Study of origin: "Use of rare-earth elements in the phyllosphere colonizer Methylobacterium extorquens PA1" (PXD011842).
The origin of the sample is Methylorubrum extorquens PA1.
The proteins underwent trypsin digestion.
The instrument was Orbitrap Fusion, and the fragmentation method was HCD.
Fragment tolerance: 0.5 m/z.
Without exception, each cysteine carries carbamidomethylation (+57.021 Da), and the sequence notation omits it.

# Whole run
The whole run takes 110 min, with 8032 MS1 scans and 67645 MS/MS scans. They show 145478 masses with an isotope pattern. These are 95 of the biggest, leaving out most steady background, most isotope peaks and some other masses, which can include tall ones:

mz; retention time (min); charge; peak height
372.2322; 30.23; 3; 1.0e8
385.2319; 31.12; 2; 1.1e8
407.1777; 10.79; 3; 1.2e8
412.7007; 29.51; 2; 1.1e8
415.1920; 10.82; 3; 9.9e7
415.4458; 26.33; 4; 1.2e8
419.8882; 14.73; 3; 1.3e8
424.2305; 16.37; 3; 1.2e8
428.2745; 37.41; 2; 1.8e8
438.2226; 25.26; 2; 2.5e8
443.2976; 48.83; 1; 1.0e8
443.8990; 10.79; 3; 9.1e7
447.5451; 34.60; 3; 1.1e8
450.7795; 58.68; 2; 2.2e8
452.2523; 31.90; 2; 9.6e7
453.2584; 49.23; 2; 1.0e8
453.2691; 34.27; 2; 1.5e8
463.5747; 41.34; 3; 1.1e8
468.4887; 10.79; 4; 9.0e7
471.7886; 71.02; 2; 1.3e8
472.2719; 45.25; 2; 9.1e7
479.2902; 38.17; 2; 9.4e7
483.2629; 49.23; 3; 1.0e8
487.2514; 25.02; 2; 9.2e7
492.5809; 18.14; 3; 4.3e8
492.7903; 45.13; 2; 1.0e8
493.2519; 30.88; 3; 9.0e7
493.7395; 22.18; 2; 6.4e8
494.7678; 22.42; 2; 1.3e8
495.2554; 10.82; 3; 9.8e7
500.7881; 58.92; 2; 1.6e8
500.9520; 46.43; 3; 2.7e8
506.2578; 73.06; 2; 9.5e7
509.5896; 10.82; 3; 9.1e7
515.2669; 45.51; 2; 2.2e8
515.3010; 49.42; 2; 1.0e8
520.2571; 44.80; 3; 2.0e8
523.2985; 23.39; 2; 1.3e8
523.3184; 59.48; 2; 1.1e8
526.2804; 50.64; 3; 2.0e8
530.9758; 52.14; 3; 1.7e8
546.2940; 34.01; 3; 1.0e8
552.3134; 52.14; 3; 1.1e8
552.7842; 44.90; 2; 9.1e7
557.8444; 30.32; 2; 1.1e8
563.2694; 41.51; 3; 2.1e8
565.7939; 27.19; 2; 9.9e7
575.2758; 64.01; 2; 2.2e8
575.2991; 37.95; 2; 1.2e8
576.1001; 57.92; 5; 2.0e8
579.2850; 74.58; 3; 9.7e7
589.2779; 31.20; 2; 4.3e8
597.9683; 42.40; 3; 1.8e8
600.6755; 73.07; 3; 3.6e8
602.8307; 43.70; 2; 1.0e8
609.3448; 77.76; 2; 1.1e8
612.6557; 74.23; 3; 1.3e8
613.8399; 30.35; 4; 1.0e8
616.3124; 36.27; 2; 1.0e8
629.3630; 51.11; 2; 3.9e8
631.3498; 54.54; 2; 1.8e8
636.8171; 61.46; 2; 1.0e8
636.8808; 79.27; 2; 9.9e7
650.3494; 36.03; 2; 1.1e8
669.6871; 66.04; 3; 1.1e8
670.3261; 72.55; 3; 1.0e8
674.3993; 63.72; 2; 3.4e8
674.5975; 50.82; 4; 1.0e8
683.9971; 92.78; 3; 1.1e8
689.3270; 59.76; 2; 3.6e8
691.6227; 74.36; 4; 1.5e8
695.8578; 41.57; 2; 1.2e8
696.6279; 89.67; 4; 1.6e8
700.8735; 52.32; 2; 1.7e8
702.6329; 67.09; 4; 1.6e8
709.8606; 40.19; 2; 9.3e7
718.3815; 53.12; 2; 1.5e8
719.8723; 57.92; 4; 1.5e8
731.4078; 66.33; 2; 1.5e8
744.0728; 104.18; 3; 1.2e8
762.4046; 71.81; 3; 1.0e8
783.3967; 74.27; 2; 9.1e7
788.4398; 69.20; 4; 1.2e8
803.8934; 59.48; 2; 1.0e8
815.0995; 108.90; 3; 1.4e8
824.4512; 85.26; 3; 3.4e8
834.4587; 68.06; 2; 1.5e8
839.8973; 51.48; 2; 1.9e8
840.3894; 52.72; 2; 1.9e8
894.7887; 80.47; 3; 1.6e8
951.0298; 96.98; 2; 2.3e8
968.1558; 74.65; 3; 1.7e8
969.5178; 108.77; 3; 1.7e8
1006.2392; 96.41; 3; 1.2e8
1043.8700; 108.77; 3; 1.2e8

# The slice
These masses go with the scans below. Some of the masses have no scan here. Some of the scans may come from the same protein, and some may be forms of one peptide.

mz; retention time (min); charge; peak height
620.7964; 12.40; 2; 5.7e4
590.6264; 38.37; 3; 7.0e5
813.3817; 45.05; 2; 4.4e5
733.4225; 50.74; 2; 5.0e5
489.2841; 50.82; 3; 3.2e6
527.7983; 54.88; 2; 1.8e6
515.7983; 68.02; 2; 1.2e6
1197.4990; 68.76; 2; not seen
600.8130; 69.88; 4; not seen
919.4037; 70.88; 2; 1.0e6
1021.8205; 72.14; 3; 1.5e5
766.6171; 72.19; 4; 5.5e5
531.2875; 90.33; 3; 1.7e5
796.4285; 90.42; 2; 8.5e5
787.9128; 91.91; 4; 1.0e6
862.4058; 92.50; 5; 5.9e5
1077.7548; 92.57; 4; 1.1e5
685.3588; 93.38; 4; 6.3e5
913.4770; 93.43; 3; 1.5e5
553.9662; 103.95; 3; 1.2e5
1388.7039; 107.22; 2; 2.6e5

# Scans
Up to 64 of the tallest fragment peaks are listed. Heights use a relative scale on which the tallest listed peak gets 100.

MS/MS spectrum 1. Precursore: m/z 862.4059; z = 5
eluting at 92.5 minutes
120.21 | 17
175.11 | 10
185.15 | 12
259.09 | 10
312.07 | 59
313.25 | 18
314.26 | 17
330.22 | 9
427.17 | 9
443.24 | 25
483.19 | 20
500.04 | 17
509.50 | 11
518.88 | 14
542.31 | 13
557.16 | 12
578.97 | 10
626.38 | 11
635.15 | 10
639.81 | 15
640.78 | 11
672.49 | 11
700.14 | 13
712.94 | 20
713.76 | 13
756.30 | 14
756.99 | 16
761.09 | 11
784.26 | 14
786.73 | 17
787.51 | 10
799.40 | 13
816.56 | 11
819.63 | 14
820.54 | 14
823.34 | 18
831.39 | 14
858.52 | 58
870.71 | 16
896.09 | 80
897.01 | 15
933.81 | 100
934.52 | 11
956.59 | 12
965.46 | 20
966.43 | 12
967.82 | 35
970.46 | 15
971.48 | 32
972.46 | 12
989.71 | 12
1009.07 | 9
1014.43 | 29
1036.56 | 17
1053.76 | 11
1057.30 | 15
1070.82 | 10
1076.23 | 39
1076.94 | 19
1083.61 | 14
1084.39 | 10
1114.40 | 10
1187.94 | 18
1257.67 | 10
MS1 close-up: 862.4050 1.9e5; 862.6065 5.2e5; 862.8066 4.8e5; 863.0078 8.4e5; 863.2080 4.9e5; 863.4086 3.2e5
Fragment assignments:
- y26^3, 933.81
- y25^3, 896.09
- y2, 312.07
- y24^3, 858.52
- y30^3, 1076.23
- y27^3, 971.48
- b4, 443.24
- y9, 965.46
- b8-18, 823.34
- y10, 1036.56
- immonium F, 120.21
- y12^2, 639.81
- b9, 970.46
- b10, 1083.61
- b7, 784.26
- y10^2, 518.88
- y4, 542.31
- y9+i, 966.43
- b2, 185.15
- y1, 175.11
- y3, 427.17
Best match: IAEEPEDGEIGEQILLDGDREGEGLAFFEIAGAAHSDDHR [very high, 99%]

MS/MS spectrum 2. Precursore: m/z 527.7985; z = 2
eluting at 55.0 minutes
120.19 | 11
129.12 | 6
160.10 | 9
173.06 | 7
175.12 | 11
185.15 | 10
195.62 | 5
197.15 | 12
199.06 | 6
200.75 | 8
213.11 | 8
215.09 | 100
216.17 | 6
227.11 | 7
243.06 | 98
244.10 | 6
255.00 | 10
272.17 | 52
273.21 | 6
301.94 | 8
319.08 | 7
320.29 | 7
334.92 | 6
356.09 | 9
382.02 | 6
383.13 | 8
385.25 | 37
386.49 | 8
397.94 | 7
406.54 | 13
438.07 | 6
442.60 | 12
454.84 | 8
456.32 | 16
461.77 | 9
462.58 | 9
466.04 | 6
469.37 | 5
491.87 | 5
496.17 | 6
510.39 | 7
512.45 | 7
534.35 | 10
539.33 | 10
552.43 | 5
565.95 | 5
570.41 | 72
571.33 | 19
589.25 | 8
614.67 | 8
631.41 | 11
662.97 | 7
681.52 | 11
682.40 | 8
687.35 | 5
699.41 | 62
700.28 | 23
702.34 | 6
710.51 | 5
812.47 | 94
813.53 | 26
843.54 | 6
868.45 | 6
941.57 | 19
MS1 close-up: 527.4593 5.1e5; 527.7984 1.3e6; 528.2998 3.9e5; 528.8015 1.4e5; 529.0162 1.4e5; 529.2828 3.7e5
Fragment assignments:
- a2, 215.09
- b2, 243.06
- y7, 812.47
- y5, 570.41
- y6, 699.41
- y2, 272.17
- y3, 385.25
- y7+i, 813.53
- y6+i, 700.28
- y8, 941.57
- y5+i, 571.33
- y4, 456.32
- y1, 175.12
- b3, 356.09
Best match: LELENALPR [very high, 99%]

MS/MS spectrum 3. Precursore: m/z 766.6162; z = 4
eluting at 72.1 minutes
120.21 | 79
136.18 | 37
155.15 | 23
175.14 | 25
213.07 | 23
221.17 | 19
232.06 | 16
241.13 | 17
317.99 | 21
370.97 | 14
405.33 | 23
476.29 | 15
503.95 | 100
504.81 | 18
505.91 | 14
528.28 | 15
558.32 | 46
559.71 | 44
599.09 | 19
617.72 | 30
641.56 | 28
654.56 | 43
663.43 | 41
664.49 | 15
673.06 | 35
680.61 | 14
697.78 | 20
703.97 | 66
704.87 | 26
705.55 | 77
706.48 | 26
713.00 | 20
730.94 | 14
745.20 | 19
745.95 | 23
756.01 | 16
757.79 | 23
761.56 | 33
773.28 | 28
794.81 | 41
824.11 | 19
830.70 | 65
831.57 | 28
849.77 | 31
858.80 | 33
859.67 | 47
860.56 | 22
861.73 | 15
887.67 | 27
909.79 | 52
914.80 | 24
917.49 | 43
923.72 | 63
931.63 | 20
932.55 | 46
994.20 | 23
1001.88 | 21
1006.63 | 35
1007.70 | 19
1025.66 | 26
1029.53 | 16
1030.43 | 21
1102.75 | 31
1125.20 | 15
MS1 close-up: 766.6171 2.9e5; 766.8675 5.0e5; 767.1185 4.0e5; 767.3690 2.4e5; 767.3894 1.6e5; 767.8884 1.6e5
Fragment assignments:
- y9^2, 503.95
- immonium F, 120.21
- y6, 705.55
- b16^2, 923.72
- y8, 909.79
- y5, 558.32
- b12^2 or b6-17, 663.43
- b14^2, 794.81
- immonium Y, 136.18
- y9, 1006.63
- b15^2, 858.80
- y6+i, 706.48
- y1, 175.14
- b7^2, 405.33
- b13^2, 713.00
- y9+i, 1007.70
- b18^2, 1029.53
- y2, 232.06
- b6, 680.61
Best match: HRLGTDQ(deam)AQDTTVYEEPDPGFFVNIGR [moderate, 65%]; or HRLGTDQAQ(deam)DTTVYEEPDPGFFVNIGR [very low, 25%]

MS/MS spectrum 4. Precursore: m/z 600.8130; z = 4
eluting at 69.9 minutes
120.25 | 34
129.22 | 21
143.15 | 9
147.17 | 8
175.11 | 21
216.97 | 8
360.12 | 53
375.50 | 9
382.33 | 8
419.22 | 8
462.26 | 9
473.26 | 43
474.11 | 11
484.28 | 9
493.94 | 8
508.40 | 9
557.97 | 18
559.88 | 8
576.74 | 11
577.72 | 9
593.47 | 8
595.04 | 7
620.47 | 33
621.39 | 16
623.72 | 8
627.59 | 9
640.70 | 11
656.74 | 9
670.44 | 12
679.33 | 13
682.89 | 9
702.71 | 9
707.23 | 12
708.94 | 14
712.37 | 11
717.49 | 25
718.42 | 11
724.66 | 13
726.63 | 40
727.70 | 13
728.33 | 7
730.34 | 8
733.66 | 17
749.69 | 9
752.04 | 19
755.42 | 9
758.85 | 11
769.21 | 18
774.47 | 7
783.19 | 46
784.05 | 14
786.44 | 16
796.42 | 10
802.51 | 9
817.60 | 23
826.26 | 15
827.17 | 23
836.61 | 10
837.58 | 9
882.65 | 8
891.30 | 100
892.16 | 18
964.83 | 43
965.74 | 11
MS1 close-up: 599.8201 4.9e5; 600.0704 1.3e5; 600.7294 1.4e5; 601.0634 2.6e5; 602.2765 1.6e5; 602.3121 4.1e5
Fragment assignments:
- b16^2, 891.30
- y3, 360.12
- b14^2, 783.19
- y4, 473.26
- b17^2, 964.83
- b13^2, 726.63
- immonium F, 120.25
- y5, 620.47
- b13-18^2, 717.49
- b15-18^2, 817.60
- y1, 175.11
- y5+i, 621.39
- b6, 670.44
- y13^2, 758.85
- y4+i, 474.11
- y7, 836.61
- b4, 484.28
- b12^2, 682.89
- y11^2, 623.72
Best match: RPDDADQSIRPLSLSEFIGQR [very high, 99%]

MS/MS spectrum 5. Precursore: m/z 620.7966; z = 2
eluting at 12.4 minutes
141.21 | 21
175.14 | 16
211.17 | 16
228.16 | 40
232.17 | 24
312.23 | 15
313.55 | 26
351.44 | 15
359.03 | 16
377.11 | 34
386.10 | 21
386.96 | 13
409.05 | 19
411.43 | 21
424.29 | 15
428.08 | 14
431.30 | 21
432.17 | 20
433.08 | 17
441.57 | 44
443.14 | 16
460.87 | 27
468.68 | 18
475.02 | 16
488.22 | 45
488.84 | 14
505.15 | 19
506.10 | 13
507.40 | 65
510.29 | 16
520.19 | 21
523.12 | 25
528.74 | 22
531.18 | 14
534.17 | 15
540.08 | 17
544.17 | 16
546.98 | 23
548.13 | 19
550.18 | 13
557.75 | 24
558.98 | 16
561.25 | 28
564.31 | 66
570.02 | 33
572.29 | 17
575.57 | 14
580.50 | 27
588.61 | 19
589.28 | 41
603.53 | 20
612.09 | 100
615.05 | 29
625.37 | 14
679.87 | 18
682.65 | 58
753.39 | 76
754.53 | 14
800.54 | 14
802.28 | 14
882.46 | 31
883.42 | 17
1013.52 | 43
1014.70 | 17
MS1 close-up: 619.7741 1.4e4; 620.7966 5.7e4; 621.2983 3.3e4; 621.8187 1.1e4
Fragment assignments:
- precursor-18^2, 612.09
- y9, 753.39
- y12^2, 564.31
- y11^2, 507.40
- b4 or y6, 488.22
- y10^2, 441.57
- y11, 1013.52
- b2, 228.16
- y9^2 or b7^2, 377.11
- y10, 882.46
- y2, 232.17
- y5, 431.30
- y10+i, 883.42
- y11+i, 1014.70
- b2-17, 211.17
- y1, 175.14
- y9+i, 754.53
- y7, 625.37
Best match: INMEAGHGGAAGR [very high, 99%]

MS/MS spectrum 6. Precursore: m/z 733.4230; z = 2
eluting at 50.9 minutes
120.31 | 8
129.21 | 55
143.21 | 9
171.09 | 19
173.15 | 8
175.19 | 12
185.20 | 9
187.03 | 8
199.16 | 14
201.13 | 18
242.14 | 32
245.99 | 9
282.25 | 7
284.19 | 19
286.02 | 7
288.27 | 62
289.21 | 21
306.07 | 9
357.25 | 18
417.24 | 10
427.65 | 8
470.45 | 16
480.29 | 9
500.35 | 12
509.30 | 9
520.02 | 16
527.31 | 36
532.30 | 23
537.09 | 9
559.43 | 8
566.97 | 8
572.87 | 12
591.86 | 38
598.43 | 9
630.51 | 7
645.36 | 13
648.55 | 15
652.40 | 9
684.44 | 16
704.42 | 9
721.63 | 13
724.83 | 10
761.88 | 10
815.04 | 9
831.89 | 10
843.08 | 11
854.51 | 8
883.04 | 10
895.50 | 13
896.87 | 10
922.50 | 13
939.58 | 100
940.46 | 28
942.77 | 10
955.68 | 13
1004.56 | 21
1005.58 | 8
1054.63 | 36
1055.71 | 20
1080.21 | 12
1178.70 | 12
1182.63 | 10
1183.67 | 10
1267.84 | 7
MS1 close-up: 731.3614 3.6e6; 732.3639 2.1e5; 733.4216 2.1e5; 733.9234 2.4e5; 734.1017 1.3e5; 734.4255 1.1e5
Fragment assignments:
- y9, 939.58
- y2, 288.27
- y11^2, 591.86
- y10, 1054.63
- b5, 527.31
- y9+i, 940.46
- b11^2, 532.30
- y10+i, 1055.71
- b3, 284.19
- b2, 171.09
- y6, 684.44
- y9^2, 470.45
- y12^2, 648.55
- b9, 895.50
- y9-17, 922.50
- y1, 175.19
- y4, 500.35
- b12, 1178.70
- y11, 1182.63
- a2, 143.21
- b5-18, 509.30
Best match: AVLKDPSALAPDIR [very high, 99%]

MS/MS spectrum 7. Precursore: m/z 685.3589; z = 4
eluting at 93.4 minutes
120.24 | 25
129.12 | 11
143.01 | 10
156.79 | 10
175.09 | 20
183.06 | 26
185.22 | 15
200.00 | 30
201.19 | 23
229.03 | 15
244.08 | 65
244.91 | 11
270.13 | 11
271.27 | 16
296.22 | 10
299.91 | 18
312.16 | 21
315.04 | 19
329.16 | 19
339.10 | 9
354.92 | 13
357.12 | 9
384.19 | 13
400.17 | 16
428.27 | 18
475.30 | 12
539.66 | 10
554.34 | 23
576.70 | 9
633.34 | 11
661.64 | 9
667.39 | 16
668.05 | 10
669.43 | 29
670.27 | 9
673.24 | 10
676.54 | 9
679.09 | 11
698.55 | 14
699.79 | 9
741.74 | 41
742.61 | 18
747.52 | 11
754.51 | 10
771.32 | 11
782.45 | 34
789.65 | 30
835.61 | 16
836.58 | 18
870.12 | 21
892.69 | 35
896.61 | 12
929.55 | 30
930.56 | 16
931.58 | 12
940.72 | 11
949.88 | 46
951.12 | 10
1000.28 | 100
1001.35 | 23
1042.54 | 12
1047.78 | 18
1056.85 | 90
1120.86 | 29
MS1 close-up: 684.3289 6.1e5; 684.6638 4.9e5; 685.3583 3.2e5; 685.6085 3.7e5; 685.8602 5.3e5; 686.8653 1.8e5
Fragment assignments:
- y16^2, 1000.28
- y17^2, 1056.85
- b3, 244.08
- y15^2, 949.88
- b14^2 or y18-18^3, 741.74
- y14^2, 892.69
- y6, 782.45
- y7, 929.55
- y5, 669.43
- y18^2, 1120.86
- immonium F, 120.24
- y4, 554.34
- y2, 312.16
- y1, 175.09
- b5, 428.27
- y7+i, 930.56
- y16^3, 667.39
- y8, 1042.54
- b17-18^2, 896.61
- b2, 129.12
- y12^2 or y19^3, 771.32
- y2^2, 156.79
- y5+i, 670.27
- b4, 357.12
Best match: AGDLAAQLTNLEERDVLFIDEIHR [very high, 99%]

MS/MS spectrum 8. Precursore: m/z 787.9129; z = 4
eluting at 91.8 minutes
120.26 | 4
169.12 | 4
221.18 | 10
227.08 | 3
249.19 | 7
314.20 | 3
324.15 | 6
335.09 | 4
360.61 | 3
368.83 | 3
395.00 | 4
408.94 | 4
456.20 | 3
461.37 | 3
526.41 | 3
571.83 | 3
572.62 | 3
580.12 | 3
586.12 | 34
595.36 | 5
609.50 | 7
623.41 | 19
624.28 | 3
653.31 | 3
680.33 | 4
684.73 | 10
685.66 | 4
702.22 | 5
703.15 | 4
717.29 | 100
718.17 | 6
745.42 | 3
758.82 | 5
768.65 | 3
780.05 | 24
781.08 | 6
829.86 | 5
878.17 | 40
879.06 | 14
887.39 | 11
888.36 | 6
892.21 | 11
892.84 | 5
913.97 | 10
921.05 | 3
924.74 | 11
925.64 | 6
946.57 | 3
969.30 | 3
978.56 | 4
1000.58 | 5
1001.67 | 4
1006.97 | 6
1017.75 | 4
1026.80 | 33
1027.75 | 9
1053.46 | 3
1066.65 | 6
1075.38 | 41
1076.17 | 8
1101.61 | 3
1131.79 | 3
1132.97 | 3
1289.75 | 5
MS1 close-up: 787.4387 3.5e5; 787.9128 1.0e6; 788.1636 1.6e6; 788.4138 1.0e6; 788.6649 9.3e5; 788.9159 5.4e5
Fragment assignments:
- y19^3, 717.29
- y19^2, 1075.38
- y15^2, 878.17
- y15^3, 586.12
- y18^2, 1026.80
- y13^2, 780.05
- b8, 887.39
- y24^3, 892.21
- y25^3, 924.74
- a2, 221.18
- y16^2, 913.97
- y18^3, 684.73
- b2, 249.19
- b8+i, 888.36
- b9, 1000.58
- b9+i, 1001.67
- immonium F, 120.26
- b18^2, 946.57
- y9, 1101.61
- y20^2, 1131.79
Best match: TFEPPPFALPPEAPVAETRPHVFELFGR [very high, 99%]

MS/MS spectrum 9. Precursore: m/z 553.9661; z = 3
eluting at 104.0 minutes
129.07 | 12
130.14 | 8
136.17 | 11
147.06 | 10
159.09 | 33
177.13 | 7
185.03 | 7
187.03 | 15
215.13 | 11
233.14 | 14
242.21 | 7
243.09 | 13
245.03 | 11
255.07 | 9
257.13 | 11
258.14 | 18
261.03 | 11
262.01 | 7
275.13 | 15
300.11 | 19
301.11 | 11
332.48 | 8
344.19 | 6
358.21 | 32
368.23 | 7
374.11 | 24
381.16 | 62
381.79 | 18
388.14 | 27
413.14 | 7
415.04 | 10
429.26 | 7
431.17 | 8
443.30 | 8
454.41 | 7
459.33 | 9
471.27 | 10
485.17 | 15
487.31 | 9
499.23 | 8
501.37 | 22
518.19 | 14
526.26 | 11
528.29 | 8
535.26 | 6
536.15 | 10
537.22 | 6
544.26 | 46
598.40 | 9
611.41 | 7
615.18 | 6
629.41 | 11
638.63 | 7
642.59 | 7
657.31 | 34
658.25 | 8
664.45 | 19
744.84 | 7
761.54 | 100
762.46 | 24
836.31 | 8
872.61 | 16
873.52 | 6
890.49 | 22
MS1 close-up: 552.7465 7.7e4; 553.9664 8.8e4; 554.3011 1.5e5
Fragment assignments:
- y6, 761.54
- y6^2, 381.16
- b5, 544.26
- b6, 657.31
- a2, 159.09
- y3, 388.14
- y6+i, 762.46
- y4, 501.37
- y7, 890.49
- y5, 664.45
- b3, 300.11
- y2-17, 258.14
- b2, 187.03
- y2, 275.13
- y1-18, 129.07
- b5-18, 526.26
- y2-18, 257.13
- immonium Y, 136.17
- y1, 147.06
- b9^2, 499.23
- b6+i, 658.25
- b4, 429.26
Best match: DAIEDIIEPYLIQK [very high, 99%]

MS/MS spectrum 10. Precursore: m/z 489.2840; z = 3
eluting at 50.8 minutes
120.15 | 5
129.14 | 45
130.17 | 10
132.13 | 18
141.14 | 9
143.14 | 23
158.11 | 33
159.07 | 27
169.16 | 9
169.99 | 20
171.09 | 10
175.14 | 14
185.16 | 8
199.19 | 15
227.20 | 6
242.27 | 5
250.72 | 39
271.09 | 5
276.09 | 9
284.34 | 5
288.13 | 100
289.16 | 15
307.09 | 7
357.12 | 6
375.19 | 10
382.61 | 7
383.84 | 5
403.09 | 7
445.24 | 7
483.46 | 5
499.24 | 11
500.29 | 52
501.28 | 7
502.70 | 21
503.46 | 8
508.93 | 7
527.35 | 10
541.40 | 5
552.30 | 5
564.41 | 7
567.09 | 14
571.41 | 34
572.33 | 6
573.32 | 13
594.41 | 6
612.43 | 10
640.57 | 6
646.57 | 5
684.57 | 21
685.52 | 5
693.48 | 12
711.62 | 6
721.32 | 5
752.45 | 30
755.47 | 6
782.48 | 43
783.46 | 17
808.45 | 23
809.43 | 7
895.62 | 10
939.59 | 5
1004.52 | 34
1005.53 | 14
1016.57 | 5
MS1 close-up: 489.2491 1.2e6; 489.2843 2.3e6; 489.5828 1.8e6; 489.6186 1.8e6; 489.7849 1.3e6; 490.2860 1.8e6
Same neutral mass as scan 6, at another charge and at about the same time. Shared peaks include scan 6's b3, b5, b9, y1, y2, y4, y6 and y9.
Fragment assignments:
- y2, 288.13
- y4, 500.29
- b8, 782.48
- y4^2, 250.72
- y5, 571.41
- y1-17, 158.11
- a2, 143.14
- y6, 684.57
- b8+i, 783.46
- y1, 175.14
- b5, 527.35
- b9, 895.62
- y4+i, 501.28
- y7, 755.47
- y5+i, 572.33
- y9, 939.59
- b3, 284.34
- b13^2, 646.57
- y6+i, 685.52
Best match: AVLKDPSALAPDIR [very high, 99%]

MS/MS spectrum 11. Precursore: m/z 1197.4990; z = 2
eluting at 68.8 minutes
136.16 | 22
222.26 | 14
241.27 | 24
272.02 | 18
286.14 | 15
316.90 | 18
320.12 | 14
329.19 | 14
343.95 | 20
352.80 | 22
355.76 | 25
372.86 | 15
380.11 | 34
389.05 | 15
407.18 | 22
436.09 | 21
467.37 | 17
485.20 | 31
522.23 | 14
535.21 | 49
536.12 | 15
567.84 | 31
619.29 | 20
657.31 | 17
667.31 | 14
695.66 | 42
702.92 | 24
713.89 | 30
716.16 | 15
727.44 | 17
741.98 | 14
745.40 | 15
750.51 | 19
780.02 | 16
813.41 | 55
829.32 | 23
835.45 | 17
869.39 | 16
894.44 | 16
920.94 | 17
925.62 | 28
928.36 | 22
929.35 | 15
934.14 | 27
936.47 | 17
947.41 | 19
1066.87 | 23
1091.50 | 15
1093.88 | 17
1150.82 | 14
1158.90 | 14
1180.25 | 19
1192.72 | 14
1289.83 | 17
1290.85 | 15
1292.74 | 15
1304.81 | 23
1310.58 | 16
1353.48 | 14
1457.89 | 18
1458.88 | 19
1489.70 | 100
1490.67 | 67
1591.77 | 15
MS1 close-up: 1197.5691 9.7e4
Fragment assignments:
- y12, 1489.70
- y12+i, 1490.67
- y6, 813.41
- y4, 535.21
- b3-18, 380.11
- b4, 485.20
- immonium Y, 136.16
- y7, 928.36
- b4-18, 467.37
- y4+i, 536.12
- y7+i, 929.35
- y8, 1091.50
- y12^2, 745.40
- y9, 1192.72
Best match: FSYSSMTTPAETYDYDCVTR [high, 90%]

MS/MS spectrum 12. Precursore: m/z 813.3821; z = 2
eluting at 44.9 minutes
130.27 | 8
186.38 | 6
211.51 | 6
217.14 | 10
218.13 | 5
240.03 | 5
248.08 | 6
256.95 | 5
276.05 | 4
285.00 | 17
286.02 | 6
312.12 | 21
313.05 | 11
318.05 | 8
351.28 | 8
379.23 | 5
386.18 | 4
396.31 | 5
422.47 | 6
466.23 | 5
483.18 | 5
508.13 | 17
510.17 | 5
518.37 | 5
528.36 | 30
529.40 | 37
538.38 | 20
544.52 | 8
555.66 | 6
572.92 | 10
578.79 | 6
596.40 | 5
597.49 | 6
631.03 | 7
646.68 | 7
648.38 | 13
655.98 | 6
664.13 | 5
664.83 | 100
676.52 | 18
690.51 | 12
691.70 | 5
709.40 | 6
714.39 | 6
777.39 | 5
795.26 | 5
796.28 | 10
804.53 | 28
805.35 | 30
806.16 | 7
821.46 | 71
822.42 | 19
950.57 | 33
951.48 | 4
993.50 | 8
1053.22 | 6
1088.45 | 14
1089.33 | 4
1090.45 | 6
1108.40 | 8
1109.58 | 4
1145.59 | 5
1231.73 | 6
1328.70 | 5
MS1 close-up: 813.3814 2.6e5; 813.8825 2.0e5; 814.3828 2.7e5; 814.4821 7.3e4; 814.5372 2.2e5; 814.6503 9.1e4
Fragment assignments:
- y12^2, 664.83
- y7, 821.46
- y8, 950.57
- b8, 805.35
- precursor-18^2, 804.53
- y4, 538.38
- y7+i, 822.42
- b7, 676.52
- b11, 1088.45
- a7, 648.38
- y10^2, 572.92
- y9^2, 544.52
- b8+i, 806.16
- y11, 1231.73
- y13^2, 714.39
- a8, 777.39
- y12, 1328.70
- y2, 276.05
- b11+i, 1089.33
- y8+i, 951.48
Best match: (pyro)-QSVPSGHEPADYVTR [very high, 99%]

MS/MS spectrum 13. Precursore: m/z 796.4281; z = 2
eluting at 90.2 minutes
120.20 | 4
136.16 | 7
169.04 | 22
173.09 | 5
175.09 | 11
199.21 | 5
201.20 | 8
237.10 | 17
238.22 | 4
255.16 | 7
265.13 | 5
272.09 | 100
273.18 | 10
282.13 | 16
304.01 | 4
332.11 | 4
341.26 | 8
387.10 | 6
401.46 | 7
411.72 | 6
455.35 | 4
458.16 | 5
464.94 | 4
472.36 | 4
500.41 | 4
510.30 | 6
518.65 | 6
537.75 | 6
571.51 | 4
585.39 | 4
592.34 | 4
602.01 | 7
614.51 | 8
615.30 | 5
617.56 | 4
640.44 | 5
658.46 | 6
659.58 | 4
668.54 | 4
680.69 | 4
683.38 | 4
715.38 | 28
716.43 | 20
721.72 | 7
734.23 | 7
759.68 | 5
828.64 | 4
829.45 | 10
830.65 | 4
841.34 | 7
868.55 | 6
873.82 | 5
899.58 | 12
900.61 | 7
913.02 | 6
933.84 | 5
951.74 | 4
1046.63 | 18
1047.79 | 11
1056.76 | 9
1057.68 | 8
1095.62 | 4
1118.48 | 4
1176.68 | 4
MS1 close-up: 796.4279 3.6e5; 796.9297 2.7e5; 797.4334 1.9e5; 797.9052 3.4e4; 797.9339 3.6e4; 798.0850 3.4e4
Fragment assignments:
- y2, 272.09
- y7, 715.38
- y10, 1046.63
- a2, 237.10
- y9, 899.58
- y10+i, 1047.79
- y1, 175.09
- y9+i, 900.61
- immonium Y, 136.16
- y2-17, 255.16
- y6, 658.46
- y3, 387.10
- b2, 265.13
- y6-18, 640.44
- immonium F, 120.20
Best match: TYPAIFALGGLTDPR [very high, 99%]

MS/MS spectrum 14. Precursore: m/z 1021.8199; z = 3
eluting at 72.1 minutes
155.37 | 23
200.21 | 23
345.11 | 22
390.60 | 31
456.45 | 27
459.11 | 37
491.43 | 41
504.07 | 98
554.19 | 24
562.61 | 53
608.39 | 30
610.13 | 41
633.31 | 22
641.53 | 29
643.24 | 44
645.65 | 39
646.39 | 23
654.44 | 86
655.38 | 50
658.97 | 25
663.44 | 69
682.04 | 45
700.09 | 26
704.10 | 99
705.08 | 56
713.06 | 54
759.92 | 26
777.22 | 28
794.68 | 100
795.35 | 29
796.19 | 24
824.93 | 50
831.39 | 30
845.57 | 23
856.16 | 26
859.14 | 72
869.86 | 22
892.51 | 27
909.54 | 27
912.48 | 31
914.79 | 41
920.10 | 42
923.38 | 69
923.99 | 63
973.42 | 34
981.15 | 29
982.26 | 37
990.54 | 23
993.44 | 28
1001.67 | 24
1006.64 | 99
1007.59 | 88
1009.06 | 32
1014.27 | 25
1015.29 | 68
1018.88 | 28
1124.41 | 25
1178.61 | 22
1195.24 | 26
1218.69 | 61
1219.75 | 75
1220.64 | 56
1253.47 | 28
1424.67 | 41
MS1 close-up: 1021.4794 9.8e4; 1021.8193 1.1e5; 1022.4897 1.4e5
Fragment assignments:
- b14^2, 794.68
- y9, 1006.64
- b15^2, 859.14
- b12^2 or b6-17, 663.44
- b16^2, 923.38
- y11, 1218.69
- b13^2, 713.06
- b10^2, 562.61
- b13, 1424.67
- y4, 459.11
- b22^2, 1253.47
- y8, 909.54
- y8-17, 892.51
- b9-18, 990.54
- y3, 345.11
- y15^2, 869.86
Best match: HRLGTDQAQ(deam)DTTVYEEPDPGFFVNIGR [low, 45%]; or HRLGTDQ(deam)AQDTTVYEEPDPGFFVNIGR [low, 40%]

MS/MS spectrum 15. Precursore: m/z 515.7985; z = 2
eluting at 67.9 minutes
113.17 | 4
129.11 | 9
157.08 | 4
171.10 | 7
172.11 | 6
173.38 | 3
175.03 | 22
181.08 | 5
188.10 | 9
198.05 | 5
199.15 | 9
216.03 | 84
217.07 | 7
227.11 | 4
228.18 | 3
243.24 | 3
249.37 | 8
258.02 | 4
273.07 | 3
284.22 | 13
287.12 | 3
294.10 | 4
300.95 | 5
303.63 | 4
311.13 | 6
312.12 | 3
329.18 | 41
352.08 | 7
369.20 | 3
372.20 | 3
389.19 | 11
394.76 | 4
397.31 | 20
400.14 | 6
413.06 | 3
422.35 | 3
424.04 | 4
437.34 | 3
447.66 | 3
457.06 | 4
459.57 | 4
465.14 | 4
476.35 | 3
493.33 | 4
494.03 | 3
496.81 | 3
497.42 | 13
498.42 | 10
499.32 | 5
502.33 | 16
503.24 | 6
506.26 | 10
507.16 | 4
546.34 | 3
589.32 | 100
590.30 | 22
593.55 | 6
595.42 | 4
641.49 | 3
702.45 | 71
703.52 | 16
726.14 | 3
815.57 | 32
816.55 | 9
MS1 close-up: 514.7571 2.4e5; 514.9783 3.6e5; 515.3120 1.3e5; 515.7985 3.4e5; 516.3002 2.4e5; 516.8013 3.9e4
Fragment assignments:
- y5, 589.32
- b2, 216.03
- y6, 702.45
- b3, 329.18
- y7, 815.57
- y1, 175.03
- y5+i, 590.30
- y4, 502.33
- y6+i, 703.52
- y3, 389.19
- y7+i, 816.55
- b2-17, 199.15
- a2, 188.10
- y4+i, 503.24
- b3-18, 311.13
- b2-18, 198.05
- y1-18, 157.08
- y2-17, 273.07
- y3-17, 372.20
Best match: TNLLSLVDR [very high, 99%]

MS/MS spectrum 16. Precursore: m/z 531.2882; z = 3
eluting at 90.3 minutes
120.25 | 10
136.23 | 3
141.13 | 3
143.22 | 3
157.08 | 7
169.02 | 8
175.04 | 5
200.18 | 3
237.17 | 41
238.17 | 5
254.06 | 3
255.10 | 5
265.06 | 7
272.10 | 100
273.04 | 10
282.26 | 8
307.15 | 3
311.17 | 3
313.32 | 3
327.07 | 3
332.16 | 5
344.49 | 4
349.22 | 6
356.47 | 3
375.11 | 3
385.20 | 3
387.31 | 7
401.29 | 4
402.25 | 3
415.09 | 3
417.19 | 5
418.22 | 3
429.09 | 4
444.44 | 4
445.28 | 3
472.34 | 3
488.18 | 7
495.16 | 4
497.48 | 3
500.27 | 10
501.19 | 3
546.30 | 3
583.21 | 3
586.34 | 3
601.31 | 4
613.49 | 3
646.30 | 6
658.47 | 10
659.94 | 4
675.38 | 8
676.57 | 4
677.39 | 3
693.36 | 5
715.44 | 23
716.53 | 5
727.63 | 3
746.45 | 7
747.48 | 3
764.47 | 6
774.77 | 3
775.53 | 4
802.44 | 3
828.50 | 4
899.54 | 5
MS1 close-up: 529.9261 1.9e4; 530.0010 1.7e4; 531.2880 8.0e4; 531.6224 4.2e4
Same neutral mass as scan 13, at another charge and at about the same time. Shared peaks include scan 13's b2, y1, y2, y3, y6, y7 and y9.
Fragment assignments:
- y2, 272.10
- a2, 237.17
- y7, 715.44
- y6, 658.47
- immonium F, 120.25
- b6-18, 675.38
- y4, 488.18
- b2, 265.06
- y3, 387.31
- b7, 764.47
- y7+i, 716.53
- y1, 175.04
- b6, 693.36
- y9, 899.54
- y8, 828.50
- y5, 601.31
- b6-18+i, 676.57
- b5, 546.30
Best match: TYPAIFALGGLTDPR [very high, 99%]

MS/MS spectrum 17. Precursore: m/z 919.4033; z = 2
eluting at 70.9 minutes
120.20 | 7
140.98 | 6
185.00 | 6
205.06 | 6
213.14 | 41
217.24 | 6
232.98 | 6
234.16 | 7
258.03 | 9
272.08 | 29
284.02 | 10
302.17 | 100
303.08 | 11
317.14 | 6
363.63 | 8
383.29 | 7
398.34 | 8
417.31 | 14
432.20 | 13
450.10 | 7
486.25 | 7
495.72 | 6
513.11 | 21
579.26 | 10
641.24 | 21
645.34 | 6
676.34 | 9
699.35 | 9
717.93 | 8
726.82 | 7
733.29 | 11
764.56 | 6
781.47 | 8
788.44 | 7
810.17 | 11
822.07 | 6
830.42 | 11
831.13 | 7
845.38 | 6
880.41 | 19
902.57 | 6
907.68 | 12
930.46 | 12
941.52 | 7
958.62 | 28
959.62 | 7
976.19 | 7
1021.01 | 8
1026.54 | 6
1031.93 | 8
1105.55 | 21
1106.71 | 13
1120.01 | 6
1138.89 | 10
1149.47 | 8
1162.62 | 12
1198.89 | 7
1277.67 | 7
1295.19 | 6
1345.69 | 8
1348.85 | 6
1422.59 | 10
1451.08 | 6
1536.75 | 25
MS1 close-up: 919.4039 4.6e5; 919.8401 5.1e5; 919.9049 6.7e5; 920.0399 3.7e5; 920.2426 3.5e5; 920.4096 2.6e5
Fragment assignments:
- y3, 302.17
- b2, 272.08
- b9, 958.62
- b15, 1536.75
- b10, 1105.55
- b6, 641.24
- y9, 880.41
- y4, 417.31
- b10+i, 1106.71
- b11, 1162.62
- y8, 733.29
- y7, 676.34
- a4, 398.34
- immonium F, 120.20
- b9+i, 959.62
- b7, 788.44
- b9-17, 941.52
- b8, 845.38
- y2, 205.06
Best match: RDPGSQFGLFGGSDDPDA [very high, 99%]

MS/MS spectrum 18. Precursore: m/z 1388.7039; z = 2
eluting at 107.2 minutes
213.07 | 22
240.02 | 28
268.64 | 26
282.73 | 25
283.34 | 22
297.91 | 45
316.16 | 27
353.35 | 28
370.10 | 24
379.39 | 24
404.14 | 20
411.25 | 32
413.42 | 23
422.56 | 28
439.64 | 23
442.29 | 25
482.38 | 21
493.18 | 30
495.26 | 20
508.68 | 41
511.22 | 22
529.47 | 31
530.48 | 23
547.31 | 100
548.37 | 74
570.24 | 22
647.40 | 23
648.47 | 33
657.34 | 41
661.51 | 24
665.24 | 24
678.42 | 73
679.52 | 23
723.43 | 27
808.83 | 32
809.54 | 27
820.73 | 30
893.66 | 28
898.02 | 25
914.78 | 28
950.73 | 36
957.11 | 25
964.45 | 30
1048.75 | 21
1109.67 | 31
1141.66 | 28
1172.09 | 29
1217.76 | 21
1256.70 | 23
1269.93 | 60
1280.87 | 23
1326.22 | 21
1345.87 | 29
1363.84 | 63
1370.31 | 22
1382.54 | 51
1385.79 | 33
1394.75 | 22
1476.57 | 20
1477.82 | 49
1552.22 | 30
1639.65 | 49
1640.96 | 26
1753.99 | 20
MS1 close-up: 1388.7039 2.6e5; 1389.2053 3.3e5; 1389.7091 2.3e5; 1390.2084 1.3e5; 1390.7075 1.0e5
Fragment assignments:
- y5, 547.31
- y6, 678.42
- y15, 1639.65
- a12, 1109.67
- y15^2, 820.73
- b3-18, 240.02
- b4-18, 353.35
- b10-18, 893.66
- y3, 379.39
- y6+i, 679.52
- y12, 1256.70
- y14, 1476.57
Best match: GLSLDGSAPLLLYGYGSYGTLMPAGFR [low, 60%]

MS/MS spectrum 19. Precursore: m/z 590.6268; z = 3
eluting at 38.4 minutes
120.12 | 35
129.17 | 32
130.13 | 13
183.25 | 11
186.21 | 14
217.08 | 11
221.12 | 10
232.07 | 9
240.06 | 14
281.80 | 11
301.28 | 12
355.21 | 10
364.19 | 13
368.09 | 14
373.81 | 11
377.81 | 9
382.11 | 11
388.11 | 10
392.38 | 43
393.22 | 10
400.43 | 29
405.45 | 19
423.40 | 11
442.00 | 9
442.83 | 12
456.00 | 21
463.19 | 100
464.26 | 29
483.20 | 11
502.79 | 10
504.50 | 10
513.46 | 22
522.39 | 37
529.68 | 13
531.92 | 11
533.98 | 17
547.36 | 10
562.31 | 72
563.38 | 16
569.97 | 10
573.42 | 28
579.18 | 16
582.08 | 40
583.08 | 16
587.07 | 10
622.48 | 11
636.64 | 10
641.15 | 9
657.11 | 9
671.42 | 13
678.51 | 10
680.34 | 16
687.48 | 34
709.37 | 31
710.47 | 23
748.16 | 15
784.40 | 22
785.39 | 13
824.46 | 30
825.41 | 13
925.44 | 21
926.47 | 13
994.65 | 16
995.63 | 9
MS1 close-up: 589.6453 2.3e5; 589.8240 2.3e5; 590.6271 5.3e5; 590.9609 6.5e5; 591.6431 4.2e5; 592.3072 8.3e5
Fragment assignments:
- y4, 463.19
- y5, 562.31
- y3, 392.38
- b9-18^2, 522.39
- immonium F, 120.12
- y6, 709.37
- y7, 824.46
- y4+i, 464.26
- y8, 925.44
- y5+i, 563.38
- y7+i, 825.41
- y8+i, 926.47
- b7^2, 423.40
- y5^2, 281.80
- y3+i, 393.22
- y2, 232.07
Best match: EKKPNTFTDFVACGR [very high, 99%]

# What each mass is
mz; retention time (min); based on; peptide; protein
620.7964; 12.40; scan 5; INMEAGHGGAAGR; Oligopeptidase B (B7L0C3)
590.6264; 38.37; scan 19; EKKPNTFTDFVACGR; Oligopeptidase B (B7L0C3)
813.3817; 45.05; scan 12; (pyro)-QSVPSGHEPADYVTR; Oligopeptidase B (B7L0C3)
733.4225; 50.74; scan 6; AVLKDPSALAPDIR; Oligopeptidase B (B7L0C3)
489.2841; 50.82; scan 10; AVLKDPSALAPDIR; Oligopeptidase B (B7L0C3)
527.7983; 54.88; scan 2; LELENALPR; Oligopeptidase B (B7L0C3)
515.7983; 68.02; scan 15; TNLLSLVDR; Oligopeptidase B (B7L0C3)
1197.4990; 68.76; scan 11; FSYSSMTTPAETYDYDCVTR; Oligopeptidase B (B7L0C3)
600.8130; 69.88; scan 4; RPDDADQSIRPLSLSEFIGQR; ruvB
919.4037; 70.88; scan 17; RDPGSQFGLFGGSDDPDA; ruvB
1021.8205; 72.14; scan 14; HRLGTDQAQ(deam)DTTVYEEPDPGFFVNIGR (site uncertain); Oligopeptidase B (B7L0C3)
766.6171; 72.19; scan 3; HRLGTDQ(deam)AQDTTVYEEPDPGFFVNIGR (site uncertain); Oligopeptidase B (B7L0C3)
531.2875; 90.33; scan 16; TYPAIFALGGLTDPR; Oligopeptidase B (B7L0C3)
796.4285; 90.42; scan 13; TYPAIFALGGLTDPR; Oligopeptidase B (B7L0C3)
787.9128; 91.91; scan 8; TFEPPPFALPPEAPVAETRPHVFELFGR; Oligopeptidase B (B7L0C3)
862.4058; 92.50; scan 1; IAEEPEDGEIGEQILLDGDREGEGLAFFEIAGAAHSDDHR; Oligopeptidase B (B7L0C3)
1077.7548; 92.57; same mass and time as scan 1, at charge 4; IAEEPEDGEIGEQILLDGDREGEGLAFFEIAGAAHSDDHR; Oligopeptidase B (B7L0C3)
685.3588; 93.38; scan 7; AGDLAAQLTNLEERDVLFIDEIHR; ruvB
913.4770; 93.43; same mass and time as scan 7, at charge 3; AGDLAAQLTNLEERDVLFIDEIHR; ruvB
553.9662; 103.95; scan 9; DAIEDIIEPYLIQK; ruvB
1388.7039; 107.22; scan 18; GLSLDGSAPLLLYGYGSYGTLMPAGFR (uncertain); a variant or close relative of Oligopeptidase B (B7L0C3), if the peptide is right

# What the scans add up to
- Scans 1, 2, 3, 5, 6, 8, 10, 11, 12, 13, 14, 15, 16 and 19: 11 peptides of Oligopeptidase B (Mchl_0465, B7L0C3, Methylorubrum extorquens). These scans cover residues 2-29, 45-58, 129-168, 232-258, 362-370, 407-426, 434-448, 496-504, 530-544, 637-651 and 678-690 of its 715 residues. Scan 18 may belong here too.
- Scans 4, 7, 9 and 17: 4 peptides of Holliday junction branch migration complex subunit RuvB (ruvB, B7KVR2, Methylorubrum extorquens). These scans cover residues 19-39, 98-121, 299-312 and 339-356 of its 356 residues.